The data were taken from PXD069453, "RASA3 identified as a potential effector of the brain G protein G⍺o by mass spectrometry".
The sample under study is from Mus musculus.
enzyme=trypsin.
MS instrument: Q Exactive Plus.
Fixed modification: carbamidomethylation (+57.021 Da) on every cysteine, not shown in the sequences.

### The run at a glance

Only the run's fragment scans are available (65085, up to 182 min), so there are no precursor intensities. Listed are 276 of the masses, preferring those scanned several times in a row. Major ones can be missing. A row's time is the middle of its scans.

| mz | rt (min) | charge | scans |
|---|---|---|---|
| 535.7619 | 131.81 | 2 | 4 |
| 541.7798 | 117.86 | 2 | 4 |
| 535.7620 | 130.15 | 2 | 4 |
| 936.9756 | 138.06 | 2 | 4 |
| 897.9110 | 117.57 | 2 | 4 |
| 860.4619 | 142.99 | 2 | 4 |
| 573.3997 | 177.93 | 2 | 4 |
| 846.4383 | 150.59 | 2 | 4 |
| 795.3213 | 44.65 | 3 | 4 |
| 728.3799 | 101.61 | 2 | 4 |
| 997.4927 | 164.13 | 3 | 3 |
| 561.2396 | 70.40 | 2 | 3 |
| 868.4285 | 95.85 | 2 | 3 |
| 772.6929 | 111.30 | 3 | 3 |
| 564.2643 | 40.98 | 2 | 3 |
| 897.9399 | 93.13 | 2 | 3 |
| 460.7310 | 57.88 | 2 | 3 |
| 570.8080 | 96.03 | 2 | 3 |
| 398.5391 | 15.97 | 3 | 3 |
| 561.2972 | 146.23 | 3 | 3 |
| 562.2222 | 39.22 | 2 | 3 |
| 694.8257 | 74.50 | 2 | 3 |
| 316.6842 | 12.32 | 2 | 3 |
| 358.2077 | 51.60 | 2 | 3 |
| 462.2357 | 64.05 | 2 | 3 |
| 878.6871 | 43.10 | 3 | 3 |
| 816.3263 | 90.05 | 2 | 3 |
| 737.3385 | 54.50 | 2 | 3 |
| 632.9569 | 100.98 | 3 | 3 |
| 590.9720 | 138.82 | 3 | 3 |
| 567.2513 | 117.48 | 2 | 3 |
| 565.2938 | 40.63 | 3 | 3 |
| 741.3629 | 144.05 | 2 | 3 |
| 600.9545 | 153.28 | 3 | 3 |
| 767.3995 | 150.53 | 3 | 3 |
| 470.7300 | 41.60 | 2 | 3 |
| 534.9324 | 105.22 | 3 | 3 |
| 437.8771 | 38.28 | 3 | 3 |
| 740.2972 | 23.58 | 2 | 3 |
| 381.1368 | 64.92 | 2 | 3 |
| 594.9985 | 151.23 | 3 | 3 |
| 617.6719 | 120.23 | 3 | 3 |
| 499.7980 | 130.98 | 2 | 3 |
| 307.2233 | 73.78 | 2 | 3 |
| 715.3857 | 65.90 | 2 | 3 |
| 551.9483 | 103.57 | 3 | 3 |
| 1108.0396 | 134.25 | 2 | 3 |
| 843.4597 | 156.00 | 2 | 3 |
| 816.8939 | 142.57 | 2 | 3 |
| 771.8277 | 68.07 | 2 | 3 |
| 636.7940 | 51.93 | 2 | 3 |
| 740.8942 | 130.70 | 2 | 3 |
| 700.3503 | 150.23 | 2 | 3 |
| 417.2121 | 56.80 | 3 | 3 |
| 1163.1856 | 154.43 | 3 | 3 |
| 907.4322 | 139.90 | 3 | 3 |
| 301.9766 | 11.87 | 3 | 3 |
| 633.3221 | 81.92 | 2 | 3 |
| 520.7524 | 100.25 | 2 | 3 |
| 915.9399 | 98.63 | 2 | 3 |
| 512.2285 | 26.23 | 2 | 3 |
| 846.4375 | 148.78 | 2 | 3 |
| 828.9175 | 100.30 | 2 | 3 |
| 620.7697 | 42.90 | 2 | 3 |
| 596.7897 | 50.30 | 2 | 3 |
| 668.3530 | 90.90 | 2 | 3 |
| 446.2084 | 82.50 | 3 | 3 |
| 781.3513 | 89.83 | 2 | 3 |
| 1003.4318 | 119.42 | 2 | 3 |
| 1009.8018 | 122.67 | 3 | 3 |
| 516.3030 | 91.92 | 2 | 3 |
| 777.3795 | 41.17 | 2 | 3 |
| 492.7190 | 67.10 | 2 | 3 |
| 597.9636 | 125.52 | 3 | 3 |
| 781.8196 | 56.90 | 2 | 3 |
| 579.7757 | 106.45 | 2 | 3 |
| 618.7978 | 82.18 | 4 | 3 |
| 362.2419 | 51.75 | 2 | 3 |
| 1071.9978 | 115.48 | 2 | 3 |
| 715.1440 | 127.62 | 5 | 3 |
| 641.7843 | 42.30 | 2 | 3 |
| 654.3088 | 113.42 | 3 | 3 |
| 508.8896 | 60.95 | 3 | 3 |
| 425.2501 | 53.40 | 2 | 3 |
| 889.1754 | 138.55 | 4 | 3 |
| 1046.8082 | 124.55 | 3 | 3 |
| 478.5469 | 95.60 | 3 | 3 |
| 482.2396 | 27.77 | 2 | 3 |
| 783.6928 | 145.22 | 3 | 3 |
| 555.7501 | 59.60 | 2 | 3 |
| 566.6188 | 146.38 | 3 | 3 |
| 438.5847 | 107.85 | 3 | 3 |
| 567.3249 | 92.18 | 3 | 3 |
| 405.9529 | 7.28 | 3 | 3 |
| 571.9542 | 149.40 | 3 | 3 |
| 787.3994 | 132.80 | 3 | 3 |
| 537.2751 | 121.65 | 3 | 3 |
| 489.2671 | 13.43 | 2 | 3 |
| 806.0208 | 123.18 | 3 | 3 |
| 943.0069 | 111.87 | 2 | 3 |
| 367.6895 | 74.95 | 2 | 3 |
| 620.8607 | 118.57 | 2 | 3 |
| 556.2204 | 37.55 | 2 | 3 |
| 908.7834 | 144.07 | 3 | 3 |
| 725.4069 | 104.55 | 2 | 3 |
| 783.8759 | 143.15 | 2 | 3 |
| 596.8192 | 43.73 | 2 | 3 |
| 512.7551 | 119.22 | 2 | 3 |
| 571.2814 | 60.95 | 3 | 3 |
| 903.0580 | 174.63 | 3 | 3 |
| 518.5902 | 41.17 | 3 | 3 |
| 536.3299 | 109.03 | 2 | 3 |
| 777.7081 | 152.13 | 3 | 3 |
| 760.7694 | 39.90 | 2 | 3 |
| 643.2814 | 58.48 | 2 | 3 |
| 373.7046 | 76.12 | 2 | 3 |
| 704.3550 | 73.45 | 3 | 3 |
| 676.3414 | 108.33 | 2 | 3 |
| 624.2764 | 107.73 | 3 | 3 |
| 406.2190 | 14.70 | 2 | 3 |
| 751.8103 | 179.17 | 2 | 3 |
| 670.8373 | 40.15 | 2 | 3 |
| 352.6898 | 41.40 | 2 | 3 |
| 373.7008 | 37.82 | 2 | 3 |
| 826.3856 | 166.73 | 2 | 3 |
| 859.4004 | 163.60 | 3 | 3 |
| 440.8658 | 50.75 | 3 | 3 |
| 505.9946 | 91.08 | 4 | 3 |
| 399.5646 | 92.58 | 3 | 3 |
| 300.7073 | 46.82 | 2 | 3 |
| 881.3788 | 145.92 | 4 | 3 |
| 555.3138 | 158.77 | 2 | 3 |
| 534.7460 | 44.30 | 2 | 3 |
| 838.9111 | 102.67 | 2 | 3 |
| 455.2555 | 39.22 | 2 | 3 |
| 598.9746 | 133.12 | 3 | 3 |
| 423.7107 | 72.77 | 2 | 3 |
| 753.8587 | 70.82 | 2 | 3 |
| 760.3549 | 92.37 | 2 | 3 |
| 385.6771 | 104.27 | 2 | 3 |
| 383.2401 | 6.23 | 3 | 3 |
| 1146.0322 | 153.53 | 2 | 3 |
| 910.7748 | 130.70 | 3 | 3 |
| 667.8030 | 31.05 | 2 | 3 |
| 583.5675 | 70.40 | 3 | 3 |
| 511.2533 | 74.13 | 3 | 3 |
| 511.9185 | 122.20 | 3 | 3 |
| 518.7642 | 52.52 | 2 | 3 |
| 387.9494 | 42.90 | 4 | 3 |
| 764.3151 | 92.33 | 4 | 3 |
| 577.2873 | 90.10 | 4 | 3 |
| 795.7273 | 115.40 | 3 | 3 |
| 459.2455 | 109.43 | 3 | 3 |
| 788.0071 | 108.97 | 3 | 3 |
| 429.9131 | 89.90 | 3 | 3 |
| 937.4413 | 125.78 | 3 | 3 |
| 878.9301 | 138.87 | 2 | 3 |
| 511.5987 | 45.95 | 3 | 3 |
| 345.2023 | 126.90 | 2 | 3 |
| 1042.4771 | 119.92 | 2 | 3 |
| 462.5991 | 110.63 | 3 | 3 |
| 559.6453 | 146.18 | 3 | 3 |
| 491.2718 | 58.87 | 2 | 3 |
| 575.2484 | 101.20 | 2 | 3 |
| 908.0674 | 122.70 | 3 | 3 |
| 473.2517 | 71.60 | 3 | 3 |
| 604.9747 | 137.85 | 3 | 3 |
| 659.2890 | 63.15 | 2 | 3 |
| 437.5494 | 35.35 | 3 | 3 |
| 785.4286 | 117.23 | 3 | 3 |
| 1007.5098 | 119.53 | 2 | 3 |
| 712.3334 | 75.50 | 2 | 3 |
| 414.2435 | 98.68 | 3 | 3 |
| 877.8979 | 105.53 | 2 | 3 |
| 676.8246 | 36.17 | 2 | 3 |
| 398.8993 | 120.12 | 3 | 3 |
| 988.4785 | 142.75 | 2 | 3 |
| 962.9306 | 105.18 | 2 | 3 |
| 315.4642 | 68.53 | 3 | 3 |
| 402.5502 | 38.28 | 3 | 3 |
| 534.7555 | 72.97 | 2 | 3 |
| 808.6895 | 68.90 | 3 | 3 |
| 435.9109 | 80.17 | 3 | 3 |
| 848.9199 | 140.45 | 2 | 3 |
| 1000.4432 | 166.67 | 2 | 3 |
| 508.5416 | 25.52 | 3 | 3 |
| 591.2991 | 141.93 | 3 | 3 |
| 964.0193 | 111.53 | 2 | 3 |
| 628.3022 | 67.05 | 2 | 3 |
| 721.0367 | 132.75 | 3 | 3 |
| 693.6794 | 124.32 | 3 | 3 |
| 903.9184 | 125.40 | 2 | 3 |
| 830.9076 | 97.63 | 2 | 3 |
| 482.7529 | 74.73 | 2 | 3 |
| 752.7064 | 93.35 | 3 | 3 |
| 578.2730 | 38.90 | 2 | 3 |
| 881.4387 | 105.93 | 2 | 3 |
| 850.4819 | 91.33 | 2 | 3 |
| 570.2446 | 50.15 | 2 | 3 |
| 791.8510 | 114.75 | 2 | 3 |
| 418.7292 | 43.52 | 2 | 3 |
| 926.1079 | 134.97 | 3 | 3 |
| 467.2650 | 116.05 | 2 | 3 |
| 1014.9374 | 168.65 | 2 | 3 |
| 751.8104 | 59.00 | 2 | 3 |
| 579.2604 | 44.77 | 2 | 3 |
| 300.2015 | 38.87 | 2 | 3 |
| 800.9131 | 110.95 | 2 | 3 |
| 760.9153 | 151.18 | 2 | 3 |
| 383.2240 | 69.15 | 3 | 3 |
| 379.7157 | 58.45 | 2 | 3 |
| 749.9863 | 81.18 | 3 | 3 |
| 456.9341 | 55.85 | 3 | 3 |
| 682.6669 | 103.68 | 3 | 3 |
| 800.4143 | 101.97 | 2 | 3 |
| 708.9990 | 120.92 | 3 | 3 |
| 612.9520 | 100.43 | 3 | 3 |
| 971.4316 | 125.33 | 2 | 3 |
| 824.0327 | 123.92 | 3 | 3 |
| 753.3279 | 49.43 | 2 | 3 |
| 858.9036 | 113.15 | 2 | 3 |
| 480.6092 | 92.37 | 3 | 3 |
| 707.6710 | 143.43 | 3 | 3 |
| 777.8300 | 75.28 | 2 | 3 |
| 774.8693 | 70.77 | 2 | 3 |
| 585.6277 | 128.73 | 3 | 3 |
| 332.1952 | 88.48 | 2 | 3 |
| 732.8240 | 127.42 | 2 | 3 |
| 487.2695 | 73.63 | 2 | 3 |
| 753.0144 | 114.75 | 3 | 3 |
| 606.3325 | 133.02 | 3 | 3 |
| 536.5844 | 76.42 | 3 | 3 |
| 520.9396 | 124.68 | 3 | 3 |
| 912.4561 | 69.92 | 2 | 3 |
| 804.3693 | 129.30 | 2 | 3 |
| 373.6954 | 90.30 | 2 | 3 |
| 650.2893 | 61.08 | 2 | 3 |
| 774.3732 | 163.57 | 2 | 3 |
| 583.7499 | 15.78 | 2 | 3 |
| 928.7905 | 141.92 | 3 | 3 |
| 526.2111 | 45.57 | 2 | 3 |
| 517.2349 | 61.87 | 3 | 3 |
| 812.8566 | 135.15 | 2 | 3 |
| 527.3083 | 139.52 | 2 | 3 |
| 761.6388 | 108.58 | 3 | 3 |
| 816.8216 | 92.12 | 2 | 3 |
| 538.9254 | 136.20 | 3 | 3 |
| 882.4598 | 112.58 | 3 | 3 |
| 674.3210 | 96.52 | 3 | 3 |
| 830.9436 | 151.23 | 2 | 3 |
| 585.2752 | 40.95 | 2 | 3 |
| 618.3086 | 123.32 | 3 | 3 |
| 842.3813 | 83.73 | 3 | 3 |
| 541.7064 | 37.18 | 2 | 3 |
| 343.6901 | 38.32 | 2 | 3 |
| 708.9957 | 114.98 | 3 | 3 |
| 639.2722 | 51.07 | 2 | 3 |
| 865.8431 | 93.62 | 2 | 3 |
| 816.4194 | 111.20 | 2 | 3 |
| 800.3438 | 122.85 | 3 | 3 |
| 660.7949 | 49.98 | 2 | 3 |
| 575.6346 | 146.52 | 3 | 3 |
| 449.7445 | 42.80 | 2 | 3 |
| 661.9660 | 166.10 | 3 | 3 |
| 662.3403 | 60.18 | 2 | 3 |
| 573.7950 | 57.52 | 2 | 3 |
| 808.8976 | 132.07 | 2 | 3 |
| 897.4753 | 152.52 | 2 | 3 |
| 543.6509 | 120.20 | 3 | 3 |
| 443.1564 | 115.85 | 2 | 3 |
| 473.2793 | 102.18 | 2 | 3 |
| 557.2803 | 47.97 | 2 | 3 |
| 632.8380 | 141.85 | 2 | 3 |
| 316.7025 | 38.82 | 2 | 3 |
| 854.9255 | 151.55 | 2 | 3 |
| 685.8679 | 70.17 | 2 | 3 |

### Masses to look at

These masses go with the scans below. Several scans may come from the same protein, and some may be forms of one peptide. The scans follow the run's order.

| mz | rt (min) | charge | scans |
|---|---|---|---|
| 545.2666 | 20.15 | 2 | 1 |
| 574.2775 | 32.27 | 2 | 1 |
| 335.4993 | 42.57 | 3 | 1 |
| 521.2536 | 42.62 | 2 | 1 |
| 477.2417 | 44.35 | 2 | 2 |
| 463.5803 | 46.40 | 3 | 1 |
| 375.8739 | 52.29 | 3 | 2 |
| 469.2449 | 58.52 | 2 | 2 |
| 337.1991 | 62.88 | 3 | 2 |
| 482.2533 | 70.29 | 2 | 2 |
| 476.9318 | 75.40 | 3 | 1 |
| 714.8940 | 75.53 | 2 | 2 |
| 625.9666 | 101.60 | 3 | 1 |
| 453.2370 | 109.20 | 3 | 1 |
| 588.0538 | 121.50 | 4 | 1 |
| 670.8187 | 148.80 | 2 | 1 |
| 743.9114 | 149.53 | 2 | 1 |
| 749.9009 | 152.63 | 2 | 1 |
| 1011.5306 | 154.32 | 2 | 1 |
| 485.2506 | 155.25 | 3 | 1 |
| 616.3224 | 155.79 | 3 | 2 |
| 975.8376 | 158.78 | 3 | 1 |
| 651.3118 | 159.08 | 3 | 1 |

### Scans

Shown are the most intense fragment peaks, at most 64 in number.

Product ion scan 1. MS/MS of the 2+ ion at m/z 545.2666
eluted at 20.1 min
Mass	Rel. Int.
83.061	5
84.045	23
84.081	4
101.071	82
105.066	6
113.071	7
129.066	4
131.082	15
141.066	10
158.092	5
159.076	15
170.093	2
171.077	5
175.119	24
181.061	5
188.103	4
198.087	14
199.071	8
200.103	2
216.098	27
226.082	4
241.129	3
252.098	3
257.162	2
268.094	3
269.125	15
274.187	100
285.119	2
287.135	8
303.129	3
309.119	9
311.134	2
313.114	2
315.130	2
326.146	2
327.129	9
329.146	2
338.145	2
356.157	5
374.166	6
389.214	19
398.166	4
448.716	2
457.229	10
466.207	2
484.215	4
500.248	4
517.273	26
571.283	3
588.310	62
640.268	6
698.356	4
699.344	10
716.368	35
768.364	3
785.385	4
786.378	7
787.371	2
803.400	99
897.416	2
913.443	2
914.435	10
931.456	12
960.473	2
Fragment assignments: [(175.119, "y1"), (274.187, "y2"), (389.214, "y3"), (517.273, "y4"), (588.310, "y5"), (716.368, "y6"), (803.400, "y7"), (931.456, "y8"), (159.076, "b2"), (287.135, "b3"), (374.166, "b4"), (158.092, "y1-NH3"), (257.162, "y2-NH3"), (500.248, "y4-NH3"), (571.283, "y5-NH3"), (698.356, "y6-H2O"), (699.344, "y6-NH3"), (785.385, "y7-H2O"), (786.378, "y7-NH3"), (913.443, "y8-H2O"), (914.435, "y8-NH3"), (457.229, "y8-H2O++"), (141.066, "b2-H2O"), (269.125, "b3-H2O"), (356.157, "b4-H2O"), (484.215, "b5-H2O"), (131.082, "a2"), (188.103, "internal SQ-CO"), (198.087, "internal SQ-H2O"), (200.103, "internal QA"), (216.098, "internal SQ"), (285.119, "internal SQS-H2O"), (303.129, "internal SQS"), (315.130, "internal AQD"), (84.045, "immonium Q-NH3"), (101.071, "immonium Q")]
Best match: ASQSQAQDVR
Match probability: 99%
Runners-up: -

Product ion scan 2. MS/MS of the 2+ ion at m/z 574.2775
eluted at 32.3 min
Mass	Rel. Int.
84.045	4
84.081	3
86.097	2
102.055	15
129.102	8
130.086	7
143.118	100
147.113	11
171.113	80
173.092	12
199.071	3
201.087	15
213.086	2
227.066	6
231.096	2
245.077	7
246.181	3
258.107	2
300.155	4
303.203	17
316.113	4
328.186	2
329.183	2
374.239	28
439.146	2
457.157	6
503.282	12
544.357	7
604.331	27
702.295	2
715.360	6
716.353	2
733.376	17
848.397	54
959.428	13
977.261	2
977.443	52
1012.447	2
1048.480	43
Fragment assignments: [(147.113, "y1"), (246.181, "y2"), (303.203, "y3"), (374.239, "y4"), (503.282, "y5"), (604.331, "y6"), (733.376, "y7"), (848.397, "y8"), (977.443, "y9"), (1048.480, "y10"), (171.113, "b2"), (300.155, "b3"), (129.102, "y1-H2O"), (130.086, "y1-NH3"), (715.360, "y7-H2O"), (716.353, "y7-NH3"), (959.428, "y9-H2O"), (143.118, "a2"), (173.092, "internal AE-CO"), (201.087, "internal AE"), (213.086, "internal ET-H2O"), (227.066, "internal ED-H2O"), (231.096, "internal ET"), (245.077, "internal ED"), (258.107, "internal EAG"), (316.113, "internal AED"), (84.045, "immonium E-H2O"), (84.081, "immonium K-NH3"), (102.055, "immonium E")]
Best match: VAEDETEAGVK
Match probability: 99%
Runners-up: -

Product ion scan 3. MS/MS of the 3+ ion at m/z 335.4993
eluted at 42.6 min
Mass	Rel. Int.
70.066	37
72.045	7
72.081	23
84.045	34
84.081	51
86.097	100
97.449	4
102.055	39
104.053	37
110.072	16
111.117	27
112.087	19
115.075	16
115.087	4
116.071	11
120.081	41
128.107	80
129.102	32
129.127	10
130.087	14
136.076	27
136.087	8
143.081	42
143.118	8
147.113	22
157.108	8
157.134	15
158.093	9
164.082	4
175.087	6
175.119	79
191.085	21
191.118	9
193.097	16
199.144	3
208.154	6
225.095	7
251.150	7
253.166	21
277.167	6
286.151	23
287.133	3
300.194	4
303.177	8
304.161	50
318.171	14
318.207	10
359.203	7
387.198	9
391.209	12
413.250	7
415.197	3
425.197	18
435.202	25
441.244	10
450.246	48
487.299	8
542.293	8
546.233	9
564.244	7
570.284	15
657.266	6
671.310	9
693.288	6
Fragment assignments: [(175.119, "y1"), (304.161, "y2"), (435.202, "y3"), (564.244, "y4"), (693.288, "y5"), (425.197, "y6++"), (441.244, "b3"), (570.284, "b4"), (157.108, "y1-H2O"), (158.093, "y1-NH3"), (286.151, "y2-H2O"), (287.133, "y2-NH3"), (546.233, "y4-H2O"), (128.107, "a1"), (413.250, "a3"), (542.293, "a4"), (84.045, "immonium E-H2O"), (86.097, "immonium L/I"), (102.055, "immonium E"), (104.053, "immonium M"), (112.087, "immonium R-NH3")]
Best match: (ac)-LREEMER
Match probability: 90%
Runners-up: -

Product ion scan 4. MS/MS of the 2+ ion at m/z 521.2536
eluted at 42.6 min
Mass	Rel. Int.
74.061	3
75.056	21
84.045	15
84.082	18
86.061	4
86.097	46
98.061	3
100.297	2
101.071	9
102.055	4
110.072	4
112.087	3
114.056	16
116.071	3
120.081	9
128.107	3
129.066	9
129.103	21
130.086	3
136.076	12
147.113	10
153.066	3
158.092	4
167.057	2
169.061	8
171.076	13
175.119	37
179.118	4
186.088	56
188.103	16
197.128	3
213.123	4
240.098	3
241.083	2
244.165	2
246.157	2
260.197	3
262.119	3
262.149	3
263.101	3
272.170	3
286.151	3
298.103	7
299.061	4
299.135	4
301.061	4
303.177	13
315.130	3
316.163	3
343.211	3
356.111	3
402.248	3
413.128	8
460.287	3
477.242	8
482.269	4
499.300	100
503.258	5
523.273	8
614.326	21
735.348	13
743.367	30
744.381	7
Fragment assignments: [(175.119, "y1"), (303.177, "y2"), (402.248, "y3"), (499.300, "y4"), (614.326, "y5"), (743.367, "y6"), (114.056, "b1"), (171.076, "b2"), (299.135, "b3"), (158.092, "y1-NH3"), (286.151, "y2-NH3"), (482.269, "y4-NH3"), (153.066, "b2-H2O"), (86.061, "a1"), (315.130, "internal GQE"), (84.045, "immonium E-H2O"), (101.071, "immonium Q"), (102.055, "immonium E"), (112.087, "immonium R-NH3")]
Best match: (ac)-AGQEDPVQR
Match probability: 99%
Runners-up: -

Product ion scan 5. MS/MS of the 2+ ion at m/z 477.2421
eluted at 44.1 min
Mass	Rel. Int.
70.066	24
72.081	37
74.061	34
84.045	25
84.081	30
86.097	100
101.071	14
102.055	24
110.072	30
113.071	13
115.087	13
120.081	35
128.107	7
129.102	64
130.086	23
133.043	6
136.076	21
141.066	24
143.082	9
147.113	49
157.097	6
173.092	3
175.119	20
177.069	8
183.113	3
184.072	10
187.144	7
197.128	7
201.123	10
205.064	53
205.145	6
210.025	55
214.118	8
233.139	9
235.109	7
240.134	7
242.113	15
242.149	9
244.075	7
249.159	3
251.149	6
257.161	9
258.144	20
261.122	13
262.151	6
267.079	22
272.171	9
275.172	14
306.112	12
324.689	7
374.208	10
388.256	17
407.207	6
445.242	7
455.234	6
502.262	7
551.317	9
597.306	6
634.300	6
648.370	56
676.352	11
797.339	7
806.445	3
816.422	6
Fragment assignments: [(147.113, "y1"), (275.172, "y2"), (388.256, "y3"), (551.317, "y4"), (648.370, "y5"), (324.689, "y5++"), (806.445, "y7"), (205.064, "b2"), (306.112, "b3"), (129.102, "y1-H2O"), (130.086, "y1-NH3"), (257.161, "y2-H2O"), (258.144, "y2-NH3"), (141.066, "b2-CH4SO"), (242.113, "b3-CH4SO"), (177.069, "a2"), (445.242, "precursor-CH4SO++"), (374.208, "internal PYL"), (502.262, "internal PYLQ"), (70.066, "immonium P"), (74.061, "immonium T"), (84.045, "immonium Q-NH3"), (84.081, "immonium K-NH3"), (86.097, "immonium L/I"), (101.071, "immonium Q"), (136.076, "immonium Y")]
Best match: M(ox)GTPYLQK
Match probability: 99%
Runners-up: -

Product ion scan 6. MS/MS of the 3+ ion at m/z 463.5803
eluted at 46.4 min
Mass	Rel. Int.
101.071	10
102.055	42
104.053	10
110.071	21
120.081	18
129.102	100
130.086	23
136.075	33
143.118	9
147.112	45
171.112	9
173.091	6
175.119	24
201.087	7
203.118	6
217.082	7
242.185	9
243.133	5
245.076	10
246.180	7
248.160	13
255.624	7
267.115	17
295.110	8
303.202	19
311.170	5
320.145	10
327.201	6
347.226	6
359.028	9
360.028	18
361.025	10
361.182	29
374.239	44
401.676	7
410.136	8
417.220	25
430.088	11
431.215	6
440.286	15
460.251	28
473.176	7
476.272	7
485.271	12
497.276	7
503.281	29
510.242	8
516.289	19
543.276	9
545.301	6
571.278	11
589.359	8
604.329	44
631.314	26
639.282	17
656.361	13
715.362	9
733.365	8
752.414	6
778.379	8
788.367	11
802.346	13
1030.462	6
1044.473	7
Against scan 2, this peptide measures about 241.18 Da heavier. Shared peaks include scan 2's y1, y2, y3, y4, y5, y6 and y7.
Fragment assignments: [(147.112, "y1"), (246.180, "y2"), (303.202, "y3"), (374.239, "y4"), (503.281, "y5"), (604.329, "y6"), (733.365, "y7"), (242.185, "b2"), (656.361, "b6"), (129.102, "y1-H2O"), (130.086, "y1-NH3"), (485.271, "y5-H2O"), (715.362, "y7-H2O"), (1030.462, "y10-H2O"), (102.055, "immonium E")]
Best match: IKVAEDETEAGVK
Match probability: 99%
Runners-up: -

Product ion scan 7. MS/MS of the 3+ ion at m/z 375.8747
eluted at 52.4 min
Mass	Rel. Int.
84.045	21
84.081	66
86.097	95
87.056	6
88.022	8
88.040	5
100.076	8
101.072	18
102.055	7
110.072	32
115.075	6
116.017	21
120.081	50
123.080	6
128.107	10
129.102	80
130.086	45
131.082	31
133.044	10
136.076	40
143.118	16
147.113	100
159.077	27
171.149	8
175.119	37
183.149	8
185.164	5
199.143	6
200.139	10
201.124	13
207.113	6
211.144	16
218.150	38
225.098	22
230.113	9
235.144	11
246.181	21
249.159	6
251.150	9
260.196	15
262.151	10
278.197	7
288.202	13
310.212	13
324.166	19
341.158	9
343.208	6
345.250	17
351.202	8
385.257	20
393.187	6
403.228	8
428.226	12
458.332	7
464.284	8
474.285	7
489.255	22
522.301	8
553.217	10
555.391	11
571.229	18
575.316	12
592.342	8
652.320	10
Fragment assignments: [(147.113, "y1"), (246.181, "y2"), (345.250, "y3"), (458.332, "y4"), (555.391, "y5"), (278.197, "y5++"), (225.098, "b2"), (324.166, "b3"), (571.229, "b5"), (129.102, "y1-H2O"), (130.086, "y1-NH3"), (393.187, "b4-H2O"), (553.217, "b5-H2O"), (310.212, "internal PLV"), (84.081, "immonium K-NH3"), (86.097, "immonium L/I"), (110.072, "immonium H"), (133.044, "immonium C(cam)")]
Best match: SHVSCPLVVK
Match probability: 99%
Runners-up: -

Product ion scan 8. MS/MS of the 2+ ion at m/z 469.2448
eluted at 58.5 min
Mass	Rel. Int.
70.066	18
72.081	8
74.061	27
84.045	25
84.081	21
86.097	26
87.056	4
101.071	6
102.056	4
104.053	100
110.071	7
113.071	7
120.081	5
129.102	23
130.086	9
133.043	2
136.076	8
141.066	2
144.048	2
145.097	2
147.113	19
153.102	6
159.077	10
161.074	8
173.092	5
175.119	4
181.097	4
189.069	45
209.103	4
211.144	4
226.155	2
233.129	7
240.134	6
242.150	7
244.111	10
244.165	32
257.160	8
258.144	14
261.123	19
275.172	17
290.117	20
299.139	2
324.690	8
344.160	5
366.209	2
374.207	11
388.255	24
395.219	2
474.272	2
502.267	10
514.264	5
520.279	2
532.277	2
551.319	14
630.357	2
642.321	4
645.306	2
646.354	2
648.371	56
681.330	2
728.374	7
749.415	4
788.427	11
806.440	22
Against scan 5, this peptide measures about 15.99 Da lighter. Shared peaks include that scan's y1, y2, y3, y4, y5, y5++ and y7. Moved by the same mass: scan 5's b2 to 189.069, b3 to 290.117.
Fragment assignments: [(147.113, "y1"), (275.172, "y2"), (388.255, "y3"), (551.319, "y4"), (648.371, "y5"), (324.690, "y5++"), (749.415, "y6"), (806.440, "y7"), (189.069, "b2"), (290.117, "b3"), (129.102, "y1-H2O"), (130.086, "y1-NH3"), (257.160, "y2-H2O"), (258.144, "y2-NH3"), (366.209, "y6-H2O++"), (788.427, "y7-H2O"), (645.306, "b6-H2O"), (161.074, "a2"), (141.066, "internal GT-H2O"), (159.077, "internal GT"), (233.129, "internal PY-CO"), (242.150, "internal LQ"), (261.123, "internal PY"), (374.207, "internal PYL"), (502.267, "internal PYLQ"), (70.066, "immonium P"), (74.061, "immonium T"), (84.045, "immonium Q-NH3"), (84.081, "immonium K-NH3"), (86.097, "immonium L/I"), (101.071, "immonium Q"), (104.053, "immonium M"), (136.076, "immonium Y")]
Best match: MGTPYLQK
Match probability: 99%
Runners-up: -

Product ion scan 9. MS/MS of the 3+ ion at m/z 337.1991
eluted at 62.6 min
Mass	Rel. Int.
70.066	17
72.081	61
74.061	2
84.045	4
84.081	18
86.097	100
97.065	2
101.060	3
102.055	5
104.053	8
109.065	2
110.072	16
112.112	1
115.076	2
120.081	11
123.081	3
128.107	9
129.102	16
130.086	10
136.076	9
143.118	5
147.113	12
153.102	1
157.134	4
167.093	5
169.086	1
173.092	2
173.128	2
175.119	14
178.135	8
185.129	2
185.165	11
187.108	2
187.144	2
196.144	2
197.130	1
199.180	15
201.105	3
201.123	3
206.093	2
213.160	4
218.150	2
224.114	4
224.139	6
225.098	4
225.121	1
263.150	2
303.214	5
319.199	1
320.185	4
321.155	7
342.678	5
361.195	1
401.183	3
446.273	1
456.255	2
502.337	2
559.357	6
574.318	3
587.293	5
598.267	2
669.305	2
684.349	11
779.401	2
Fragment assignments: [(147.113, "y1"), (74.061, "y1++"), (218.150, "y2"), (319.199, "y3"), (456.255, "y4"), (587.293, "y5"), (684.349, "y6"), (342.678, "y6++"), (213.160, "b2"), (129.102, "y1-H2O"), (130.086, "y1-NH3"), (201.123, "y2-NH3"), (185.165, "a2"), (173.092, "internal TA"), (70.066, "immonium P"), (72.081, "immonium V"), (84.081, "immonium K-NH3"), (86.097, "immonium L/I"), (104.053, "immonium M"), (110.072, "immonium H")]
Best match: VLIPMHTAK
Match probability: 99%
Runners-up: -

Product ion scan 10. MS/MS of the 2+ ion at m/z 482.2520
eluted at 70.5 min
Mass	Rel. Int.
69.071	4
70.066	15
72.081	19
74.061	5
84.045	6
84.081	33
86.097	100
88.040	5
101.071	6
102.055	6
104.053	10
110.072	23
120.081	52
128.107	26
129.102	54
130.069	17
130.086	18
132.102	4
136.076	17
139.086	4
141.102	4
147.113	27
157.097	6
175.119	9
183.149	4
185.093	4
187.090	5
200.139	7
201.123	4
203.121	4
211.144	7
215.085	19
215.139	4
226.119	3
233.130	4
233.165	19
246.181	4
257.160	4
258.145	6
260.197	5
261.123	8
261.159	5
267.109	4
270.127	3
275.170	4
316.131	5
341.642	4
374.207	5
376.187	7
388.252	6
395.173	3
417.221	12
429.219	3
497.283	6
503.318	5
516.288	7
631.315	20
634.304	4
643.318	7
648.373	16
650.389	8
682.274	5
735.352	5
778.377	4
Against scan 8, this peptide measures about 26.01 Da heavier. Shared peaks include that scan's y1, y2, y3 and y5. Shifted by that mass: that scan's b2 to 215.085, b3 to 316.131.
Fragment assignments: [(147.113, "y1"), (275.170, "y2"), (388.252, "y3"), (648.373, "y5"), (215.085, "b2"), (316.131, "b3"), (129.102, "y1-H2O"), (130.086, "y1-NH3"), (257.160, "y2-H2O"), (258.145, "y2-NH3"), (395.173, "b4-H2O"), (130.069, "a1"), (187.090, "a2"), (374.207, "internal PYL"), (70.066, "immonium P"), (74.061, "immonium T"), (84.045, "immonium Q-NH3"), (84.081, "immonium K-NH3"), (86.097, "immonium L/I"), (101.071, "immonium Q"), (104.053, "immonium M"), (136.076, "immonium Y")]
Best match: (+26)-MGTPYLQK
Match probability: 85%
Runners-up: -

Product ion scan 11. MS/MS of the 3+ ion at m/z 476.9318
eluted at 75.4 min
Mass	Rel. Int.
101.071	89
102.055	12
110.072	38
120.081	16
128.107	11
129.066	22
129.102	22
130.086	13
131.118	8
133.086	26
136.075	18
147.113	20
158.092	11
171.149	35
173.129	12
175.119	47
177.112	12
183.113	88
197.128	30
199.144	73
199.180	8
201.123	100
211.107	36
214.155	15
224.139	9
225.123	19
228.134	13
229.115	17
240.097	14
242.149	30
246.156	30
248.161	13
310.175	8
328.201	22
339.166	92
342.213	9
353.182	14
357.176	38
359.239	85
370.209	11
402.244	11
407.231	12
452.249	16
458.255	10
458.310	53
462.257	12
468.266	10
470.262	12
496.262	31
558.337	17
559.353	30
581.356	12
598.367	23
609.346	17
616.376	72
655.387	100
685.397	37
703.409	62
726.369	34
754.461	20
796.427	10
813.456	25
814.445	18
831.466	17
Fragment assignments: [(175.119, "y1"), (246.156, "y2"), (359.239, "y3"), (458.310, "y4"), (559.353, "y5"), (616.376, "y6"), (703.409, "y7"), (831.466, "y8"), (229.115, "b2"), (357.176, "b3"), (470.262, "b4"), (726.369, "b6"), (158.092, "y1-NH3"), (342.213, "y3-NH3"), (598.367, "y6-H2O"), (685.397, "y7-H2O"), (813.456, "y8-H2O"), (814.445, "y8-NH3"), (407.231, "y8-H2O++"), (211.107, "b2-H2O"), (339.166, "b3-H2O"), (452.249, "b4-H2O"), (102.055, "a1"), (201.123, "a2"), (214.155, "internal QL-CO"), (228.134, "internal VQ"), (242.149, "internal QL"), (370.209, "internal QLQ"), (101.071, "immonium Q")]
Best match: EVQLQQSGTVLAR
Match probability: 90%
Runners-up: -

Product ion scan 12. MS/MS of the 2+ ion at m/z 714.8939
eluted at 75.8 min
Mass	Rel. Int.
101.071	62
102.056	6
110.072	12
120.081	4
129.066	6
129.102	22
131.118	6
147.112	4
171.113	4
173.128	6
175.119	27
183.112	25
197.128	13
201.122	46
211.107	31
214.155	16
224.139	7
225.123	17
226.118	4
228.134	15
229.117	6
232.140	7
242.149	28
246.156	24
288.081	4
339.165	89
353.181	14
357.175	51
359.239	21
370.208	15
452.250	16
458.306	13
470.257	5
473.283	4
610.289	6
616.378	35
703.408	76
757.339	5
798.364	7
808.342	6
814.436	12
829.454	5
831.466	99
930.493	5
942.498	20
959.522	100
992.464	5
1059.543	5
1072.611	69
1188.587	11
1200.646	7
The same neutral mass as scan 11, at another charge and at about the same time. Shared peaks include scan 11's b4, y1, y2, y3, y4, y6, y7 and y8.
Fragment assignments: [(175.119, "y1"), (246.156, "y2"), (359.239, "y3"), (458.306, "y4"), (616.378, "y6"), (703.408, "y7"), (831.466, "y8"), (959.522, "y9"), (1072.611, "y10"), (229.117, "b2"), (357.175, "b3"), (470.257, "b4"), (814.436, "y8-NH3"), (942.498, "y9-NH3"), (211.107, "b2-H2O"), (339.165, "b3-H2O"), (452.250, "b4-H2O"), (102.056, "a1"), (201.122, "a2"), (214.155, "internal QL-CO"), (228.134, "internal VQ"), (242.149, "internal QL"), (370.208, "internal QLQ"), (101.071, "immonium Q")]
Best match: EVQLQQSGTVLAR
Match probability: 90%
Runners-up: -

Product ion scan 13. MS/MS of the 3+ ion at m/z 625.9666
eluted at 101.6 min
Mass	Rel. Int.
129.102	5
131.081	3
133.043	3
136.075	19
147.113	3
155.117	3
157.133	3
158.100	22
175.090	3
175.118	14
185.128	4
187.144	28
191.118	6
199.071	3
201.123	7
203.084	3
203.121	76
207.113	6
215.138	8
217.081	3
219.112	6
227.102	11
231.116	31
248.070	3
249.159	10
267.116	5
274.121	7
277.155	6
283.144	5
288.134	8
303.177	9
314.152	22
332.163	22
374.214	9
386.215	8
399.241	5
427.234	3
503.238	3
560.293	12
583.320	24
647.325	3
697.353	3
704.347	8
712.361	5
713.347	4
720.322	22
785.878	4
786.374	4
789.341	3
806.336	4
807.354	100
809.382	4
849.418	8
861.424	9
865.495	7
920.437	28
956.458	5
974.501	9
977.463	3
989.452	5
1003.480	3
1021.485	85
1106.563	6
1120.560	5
Fragment assignments: [(175.118, "y1"), (583.320, "y5"), (712.361, "y6"), (849.418, "y7"), (1106.563, "y10"), (704.347, "y13++"), (785.878, "y14++"), (288.134, "b3-H2O"), (131.081, "a2"), (136.075, "immonium Y"), (786.374, "y14++ iso1")]
Best match: ASFYDSVSGLHEPPVDR
Match probability: 90%
Runners-up: -

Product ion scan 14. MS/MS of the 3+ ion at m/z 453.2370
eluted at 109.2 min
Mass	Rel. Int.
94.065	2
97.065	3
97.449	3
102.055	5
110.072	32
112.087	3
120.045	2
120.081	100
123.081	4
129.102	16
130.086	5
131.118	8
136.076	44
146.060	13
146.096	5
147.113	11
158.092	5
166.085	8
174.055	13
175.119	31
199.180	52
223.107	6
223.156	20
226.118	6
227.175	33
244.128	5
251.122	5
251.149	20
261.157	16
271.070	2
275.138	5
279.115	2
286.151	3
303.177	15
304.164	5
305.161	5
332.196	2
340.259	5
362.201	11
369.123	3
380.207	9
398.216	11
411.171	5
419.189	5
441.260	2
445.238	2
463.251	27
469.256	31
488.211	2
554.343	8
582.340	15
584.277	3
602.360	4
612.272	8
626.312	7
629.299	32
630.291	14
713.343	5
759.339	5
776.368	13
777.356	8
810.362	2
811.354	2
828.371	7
Fragment assignments: [(175.119, "y1"), (303.177, "y2"), (629.299, "y5"), (776.368, "y6"), (251.149, "b2"), (398.216, "b3"), (469.256, "b4"), (582.340, "b5"), (158.092, "y1-NH3"), (286.151, "y2-NH3"), (612.272, "y5-NH3"), (759.339, "y6-NH3"), (380.207, "b3-H2O"), (223.156, "a2"), (441.260, "a4"), (554.343, "a5"), (332.196, "internal IFA"), (102.055, "immonium E"), (110.072, "immonium H"), (112.087, "immonium R-NH3"), (120.081, "immonium F")]
Best match: HIFALFNT(-h2o)EQR
Match probability: 55%
Runners-up: HIFALFNTE(-h2o)QR (35%)
Same sequence; the site is what is uncertain.

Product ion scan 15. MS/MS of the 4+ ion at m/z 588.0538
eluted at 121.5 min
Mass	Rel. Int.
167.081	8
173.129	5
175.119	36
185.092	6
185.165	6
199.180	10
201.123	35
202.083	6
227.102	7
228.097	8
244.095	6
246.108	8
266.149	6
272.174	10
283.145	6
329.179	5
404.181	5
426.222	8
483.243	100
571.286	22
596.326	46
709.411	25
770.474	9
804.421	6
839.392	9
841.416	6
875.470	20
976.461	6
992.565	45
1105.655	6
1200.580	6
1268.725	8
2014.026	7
Fragment assignments: [(175.119, "y1"), (426.222, "y4"), (483.243, "y5"), (596.326, "y6"), (709.411, "y7"), (992.565, "y10"), (1105.655, "y11"), (1268.725, "y12"), (246.108, "b3"), (228.097, "b3-H2O"), (167.081, "internal PS-H2O"), (185.092, "internal PS"), (244.095, "internal NE")]
Best match: SASAEAANEIHYIPSVLIGGHGR
Match probability: 90%
Runners-up: -

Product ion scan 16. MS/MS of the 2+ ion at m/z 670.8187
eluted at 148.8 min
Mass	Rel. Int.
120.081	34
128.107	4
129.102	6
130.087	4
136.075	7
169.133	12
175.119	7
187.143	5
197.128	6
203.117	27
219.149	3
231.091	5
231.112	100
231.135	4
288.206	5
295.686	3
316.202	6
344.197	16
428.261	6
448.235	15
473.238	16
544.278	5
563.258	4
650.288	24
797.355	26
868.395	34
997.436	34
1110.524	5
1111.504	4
Fragment assignments: [(175.119, "y1"), (288.206, "y2"), (448.235, "y3"), (563.258, "y4"), (650.288, "y5"), (797.355, "y6"), (868.395, "y7"), (997.436, "y8"), (1110.524, "y9"), (231.112, "b2"), (344.197, "b3"), (473.238, "b4"), (544.278, "b5"), (203.117, "a2"), (316.202, "a3"), (120.081, "immonium F")]
Best match: (+26)-FGIEAFSDCLR
Match probability: 90%
Runners-up: -

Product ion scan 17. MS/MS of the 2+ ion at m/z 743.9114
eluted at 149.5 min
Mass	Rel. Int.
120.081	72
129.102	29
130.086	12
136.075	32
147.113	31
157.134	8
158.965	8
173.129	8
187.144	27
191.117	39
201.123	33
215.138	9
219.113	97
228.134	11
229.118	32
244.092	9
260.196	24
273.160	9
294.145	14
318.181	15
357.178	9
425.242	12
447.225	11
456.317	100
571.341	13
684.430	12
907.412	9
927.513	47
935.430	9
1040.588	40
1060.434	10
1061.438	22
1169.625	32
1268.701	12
Fragment assignments: [(147.113, "y1"), (260.196, "y2"), (456.317, "y4"), (571.341, "y5"), (684.430, "y6"), (927.513, "y8"), (1040.588, "y9"), (1169.625, "y10"), (1268.701, "y11"), (219.113, "b2"), (318.181, "b3"), (447.225, "b4"), (129.102, "y1-H2O"), (130.086, "y1-NH3"), (191.117, "a2"), (201.123, "internal VE-CO"), (228.134, "internal LN"), (229.118, "internal VE"), (244.092, "internal NE"), (357.178, "internal ELN"), (120.081, "immonium F")]
Best match: FAVELNELDPVLK
Match probability: 99%
Runners-up: -

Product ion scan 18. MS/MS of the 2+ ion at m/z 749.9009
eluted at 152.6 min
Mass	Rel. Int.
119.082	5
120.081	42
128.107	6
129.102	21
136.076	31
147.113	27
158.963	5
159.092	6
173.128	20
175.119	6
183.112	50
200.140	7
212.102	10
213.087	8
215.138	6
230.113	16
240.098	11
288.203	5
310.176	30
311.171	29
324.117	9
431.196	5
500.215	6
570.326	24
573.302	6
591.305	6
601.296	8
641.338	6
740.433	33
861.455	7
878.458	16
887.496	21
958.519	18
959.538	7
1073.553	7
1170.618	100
Fragment assignments: [(147.113, "y1"), (310.176, "y2"), (570.326, "y4"), (740.433, "y6"), (887.496, "y7"), (1073.553, "y9"), (1170.618, "y10"), (129.102, "y1-H2O"), (183.112, "b2-H2O"), (311.171, "b3-H2O"), (173.128, "a2"), (212.102, "internal TQ-H2O"), (213.087, "internal PD"), (230.113, "internal TQ"), (601.296, "internal PDAFGL"), (120.081, "immonium F"), (136.076, "immonium Y")]
Best match: VTQPDAFGLFLYK
Match probability: 99%
Runners-up: -

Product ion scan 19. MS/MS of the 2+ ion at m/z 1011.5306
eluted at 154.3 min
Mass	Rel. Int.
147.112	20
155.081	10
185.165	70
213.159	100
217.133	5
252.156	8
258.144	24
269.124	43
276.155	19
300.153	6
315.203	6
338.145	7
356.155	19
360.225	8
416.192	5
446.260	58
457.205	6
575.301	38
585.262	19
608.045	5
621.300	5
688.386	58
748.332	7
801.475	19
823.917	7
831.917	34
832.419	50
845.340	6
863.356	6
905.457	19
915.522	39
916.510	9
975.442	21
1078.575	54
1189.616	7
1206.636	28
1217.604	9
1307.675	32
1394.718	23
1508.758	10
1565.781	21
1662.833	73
Fragment assignments: [(147.112, "y1"), (276.155, "y2"), (446.260, "y4"), (575.301, "y5"), (688.386, "y6"), (801.475, "y7"), (915.522, "y8"), (1078.575, "y9"), (1206.636, "y10"), (1307.675, "y11"), (1394.718, "y12"), (1508.758, "y13"), (1565.781, "y14"), (1662.833, "y15"), (831.917, "y15++"), (905.457, "y16++"), (213.159, "b2"), (360.225, "b3"), (258.144, "y2-H2O"), (1189.616, "y10-NH3"), (185.165, "a2"), (155.081, "internal PG"), (269.124, "internal PGN"), (300.153, "internal LEG"), (356.155, "internal PGNS"), (416.192, "internal FPGN"), (457.205, "internal PGNST"), (585.262, "internal PGNSTQ"), (832.419, "y15++ iso1")]
Best match: VLFPGNSTQYNILEGLEK
Match probability: 99%
Runners-up: -

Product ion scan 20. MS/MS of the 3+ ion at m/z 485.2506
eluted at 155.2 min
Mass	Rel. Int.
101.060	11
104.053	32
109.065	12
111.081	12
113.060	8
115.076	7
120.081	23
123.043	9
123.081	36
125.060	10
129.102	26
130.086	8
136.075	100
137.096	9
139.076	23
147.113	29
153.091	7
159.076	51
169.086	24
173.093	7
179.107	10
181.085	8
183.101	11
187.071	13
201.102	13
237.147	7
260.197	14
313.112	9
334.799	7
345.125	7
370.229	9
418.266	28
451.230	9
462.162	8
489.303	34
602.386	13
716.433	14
Fragment assignments: [(147.113, "y1"), (260.197, "y2"), (418.266, "y4"), (489.303, "y5"), (602.386, "y6"), (716.433, "y7"), (187.071, "b2"), (462.162, "b5"), (129.102, "y1-H2O"), (130.086, "y1-NH3"), (313.112, "b4-H2O"), (159.076, "a2"), (104.053, "immonium M"), (136.075, "immonium Y")]
Best match: DASGMLYNLASAIK
Match probability: 99%
Runners-up: -

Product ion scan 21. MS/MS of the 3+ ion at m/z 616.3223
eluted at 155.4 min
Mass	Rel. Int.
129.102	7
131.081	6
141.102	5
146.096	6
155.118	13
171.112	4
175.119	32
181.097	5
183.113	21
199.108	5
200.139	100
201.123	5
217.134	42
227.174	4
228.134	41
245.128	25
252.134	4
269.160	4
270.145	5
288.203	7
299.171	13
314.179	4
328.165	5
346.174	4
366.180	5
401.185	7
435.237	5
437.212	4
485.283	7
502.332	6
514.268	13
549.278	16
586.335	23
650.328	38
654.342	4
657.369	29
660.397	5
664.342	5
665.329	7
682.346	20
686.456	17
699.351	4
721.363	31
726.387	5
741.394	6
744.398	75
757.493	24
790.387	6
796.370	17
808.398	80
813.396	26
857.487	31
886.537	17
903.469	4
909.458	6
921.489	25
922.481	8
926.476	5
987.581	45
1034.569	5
Fragment assignments: [(175.119, "y1"), (288.203, "y2"), (435.237, "y3"), (549.278, "y4"), (650.328, "y5"), (721.363, "y6"), (808.398, "y7"), (921.489, "y8"), (1034.569, "y9"), (228.134, "b2"), (299.171, "b3"), (682.346, "b7"), (813.396, "b8"), (926.476, "b9"), (485.283, "y4-CH4SO"), (657.369, "y6-CH4SO"), (744.398, "y7-CH4SO"), (790.387, "y7-H2O"), (857.487, "y8-CH4SO"), (903.469, "y8-H2O"), (664.342, "b7-H2O"), (665.329, "b7-NH3"), (796.370, "b8-NH3"), (909.458, "b9-NH3"), (200.139, "a2"), (171.112, "internal PT-CO"), (181.097, "internal PT-H2O"), (183.113, "internal LS-H2O"), (199.108, "internal PT"), (201.123, "internal LS"), (227.174, "internal LL"), (252.134, "internal PTA-H2O"), (270.145, "internal PTA"), (401.185, "internal PTAM"), (514.268, "internal PTAML")]
Best match: NIANPTAMLLSATNM(ox)LR
Match probability: 99%
Runners-up: -

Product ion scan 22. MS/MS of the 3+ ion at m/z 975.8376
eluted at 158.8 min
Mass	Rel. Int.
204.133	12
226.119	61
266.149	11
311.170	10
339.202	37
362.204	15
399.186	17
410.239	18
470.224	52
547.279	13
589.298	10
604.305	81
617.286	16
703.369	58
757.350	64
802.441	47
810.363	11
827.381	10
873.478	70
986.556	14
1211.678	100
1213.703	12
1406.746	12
Fragment assignments: [(204.133, "y2"), (362.204, "y4"), (547.279, "y6"), (604.305, "y7"), (703.369, "y8"), (802.441, "y9"), (873.478, "y10"), (986.556, "y11"), (1211.678, "y13"), (399.186, "b3"), (470.224, "b4"), (617.286, "b5"), (266.149, "b2-H2O"), (757.350, "b7-H2O"), (589.298, "a5"), (226.119, "internal PQ"), (339.202, "internal LPQ"), (410.239, "internal PQIA")]
Best match: (ac)-LQDAFSAIGQNADLDLPQIAVVGGQSAGK
Match probability: 40%
Runners-up: -

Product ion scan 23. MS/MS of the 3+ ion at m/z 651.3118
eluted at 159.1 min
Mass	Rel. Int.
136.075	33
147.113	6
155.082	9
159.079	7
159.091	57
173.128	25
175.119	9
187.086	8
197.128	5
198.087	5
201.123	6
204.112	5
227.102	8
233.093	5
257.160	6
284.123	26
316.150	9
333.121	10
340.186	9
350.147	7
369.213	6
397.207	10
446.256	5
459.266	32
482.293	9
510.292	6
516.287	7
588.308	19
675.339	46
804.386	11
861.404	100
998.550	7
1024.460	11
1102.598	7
Fragment assignments: [(175.119, "y1"), (459.266, "y4"), (588.308, "y5"), (675.339, "y6"), (804.386, "y7"), (861.404, "y8"), (155.082, "b2"), (284.123, "b3"), (397.207, "b4"), (510.292, "b5"), (257.160, "y2-NH3"), (369.213, "a4"), (482.293, "a5"), (227.102, "internal PE"), (340.186, "internal PEL"), (159.091, "immonium W")]
Best match: GPELLTM(ox)WFGESEANVR
Match probability: 99%
Runners-up: -

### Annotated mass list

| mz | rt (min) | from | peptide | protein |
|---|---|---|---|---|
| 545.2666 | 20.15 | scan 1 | ASQSQAQDVR | Idh3b |
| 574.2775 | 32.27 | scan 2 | VAEDETEAGVK | Slc3a2 |
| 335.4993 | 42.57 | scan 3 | (ac)-LREEMER | Dnm1 (or a close relative) |
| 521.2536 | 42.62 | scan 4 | (ac)-AGQEDPVQR | Brk1 |
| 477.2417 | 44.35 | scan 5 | M(ox)GTPYLQK | Dnm1 |
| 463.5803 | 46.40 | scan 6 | IKVAEDETEAGVK | Slc3a2 |
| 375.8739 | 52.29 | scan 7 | SHVSCPLVVK | Astn1 |
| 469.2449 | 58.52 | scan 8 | MGTPYLQK | Dnm1 |
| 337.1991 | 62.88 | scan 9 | VLIPMHTAK | Ppp2r5a |
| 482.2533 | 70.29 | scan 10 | (+26)-MGTPYLQK | Dnm1 |
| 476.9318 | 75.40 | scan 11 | EVQLQQSGTVLAR | Ighv1-5 |
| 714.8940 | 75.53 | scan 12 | EVQLQQSGTVLAR | Ighv1-5 |
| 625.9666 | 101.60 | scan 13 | ASFYDSVSGLHEPPVDR | Myh10 |
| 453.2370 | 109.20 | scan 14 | HIFALFNT(-h2o)EQR (site uncertain) | Dnm1 |
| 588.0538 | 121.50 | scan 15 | SASAEAANEIHYIPSVLIGGHGR | Astn1 |
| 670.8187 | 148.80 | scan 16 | (+26)-FGIEAFSDCLR | Bdh1 |
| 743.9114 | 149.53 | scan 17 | FAVELNELDPVLK | Osbpl6 |
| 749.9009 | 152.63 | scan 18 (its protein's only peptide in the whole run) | VTQPDAFGLFLYK | Rin1 (rests on one peptide) |
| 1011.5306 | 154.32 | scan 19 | VLFPGNSTQYNILEGLEK | Map1b |
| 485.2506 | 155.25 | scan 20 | DASGMLYNLASAIK | Dclk1 |
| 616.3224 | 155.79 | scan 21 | NIANPTAMLLSATNM(ox)LR | Idh3b |
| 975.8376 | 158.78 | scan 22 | (ac)-LQDAFSAIGQNADLDLPQIAVVGGQSAGK (only a guess) | Dnm1, if the peptide is right |
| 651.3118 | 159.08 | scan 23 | GPELLTM(ox)WFGESEANVR | Vcp |

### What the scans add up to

- Scans 1 and 21: 2 peptides of Isocitrate dehydrogenase [NAD] subunit, mitochondrial (Idh3b, Q91VA7). These scans cover residues 34-43 and 317-333 of its 384 residues.
- Scans 2 and 6: 2 peptides of Amino acid transporter heavy chain SLC3A2 (Slc3a2, P10852). These scans cover residues 41-53 of its 526 residues.
- Scans 3, 5, 8, 10 and 14: 3 peptides of Dynamin-1 (Dnm1, P39053). These scans cover residues 272-279, 452-458 and 584-594 of its 867 residues. 1 of the peptides could also come from a close relative. Scan 22 may belong here too.
- Scans 7 and 15: 2 peptides of Astrotactin-1 (Astn1, Q61137). These scans cover residues 192-214 and 402-411 of its 1302 residues.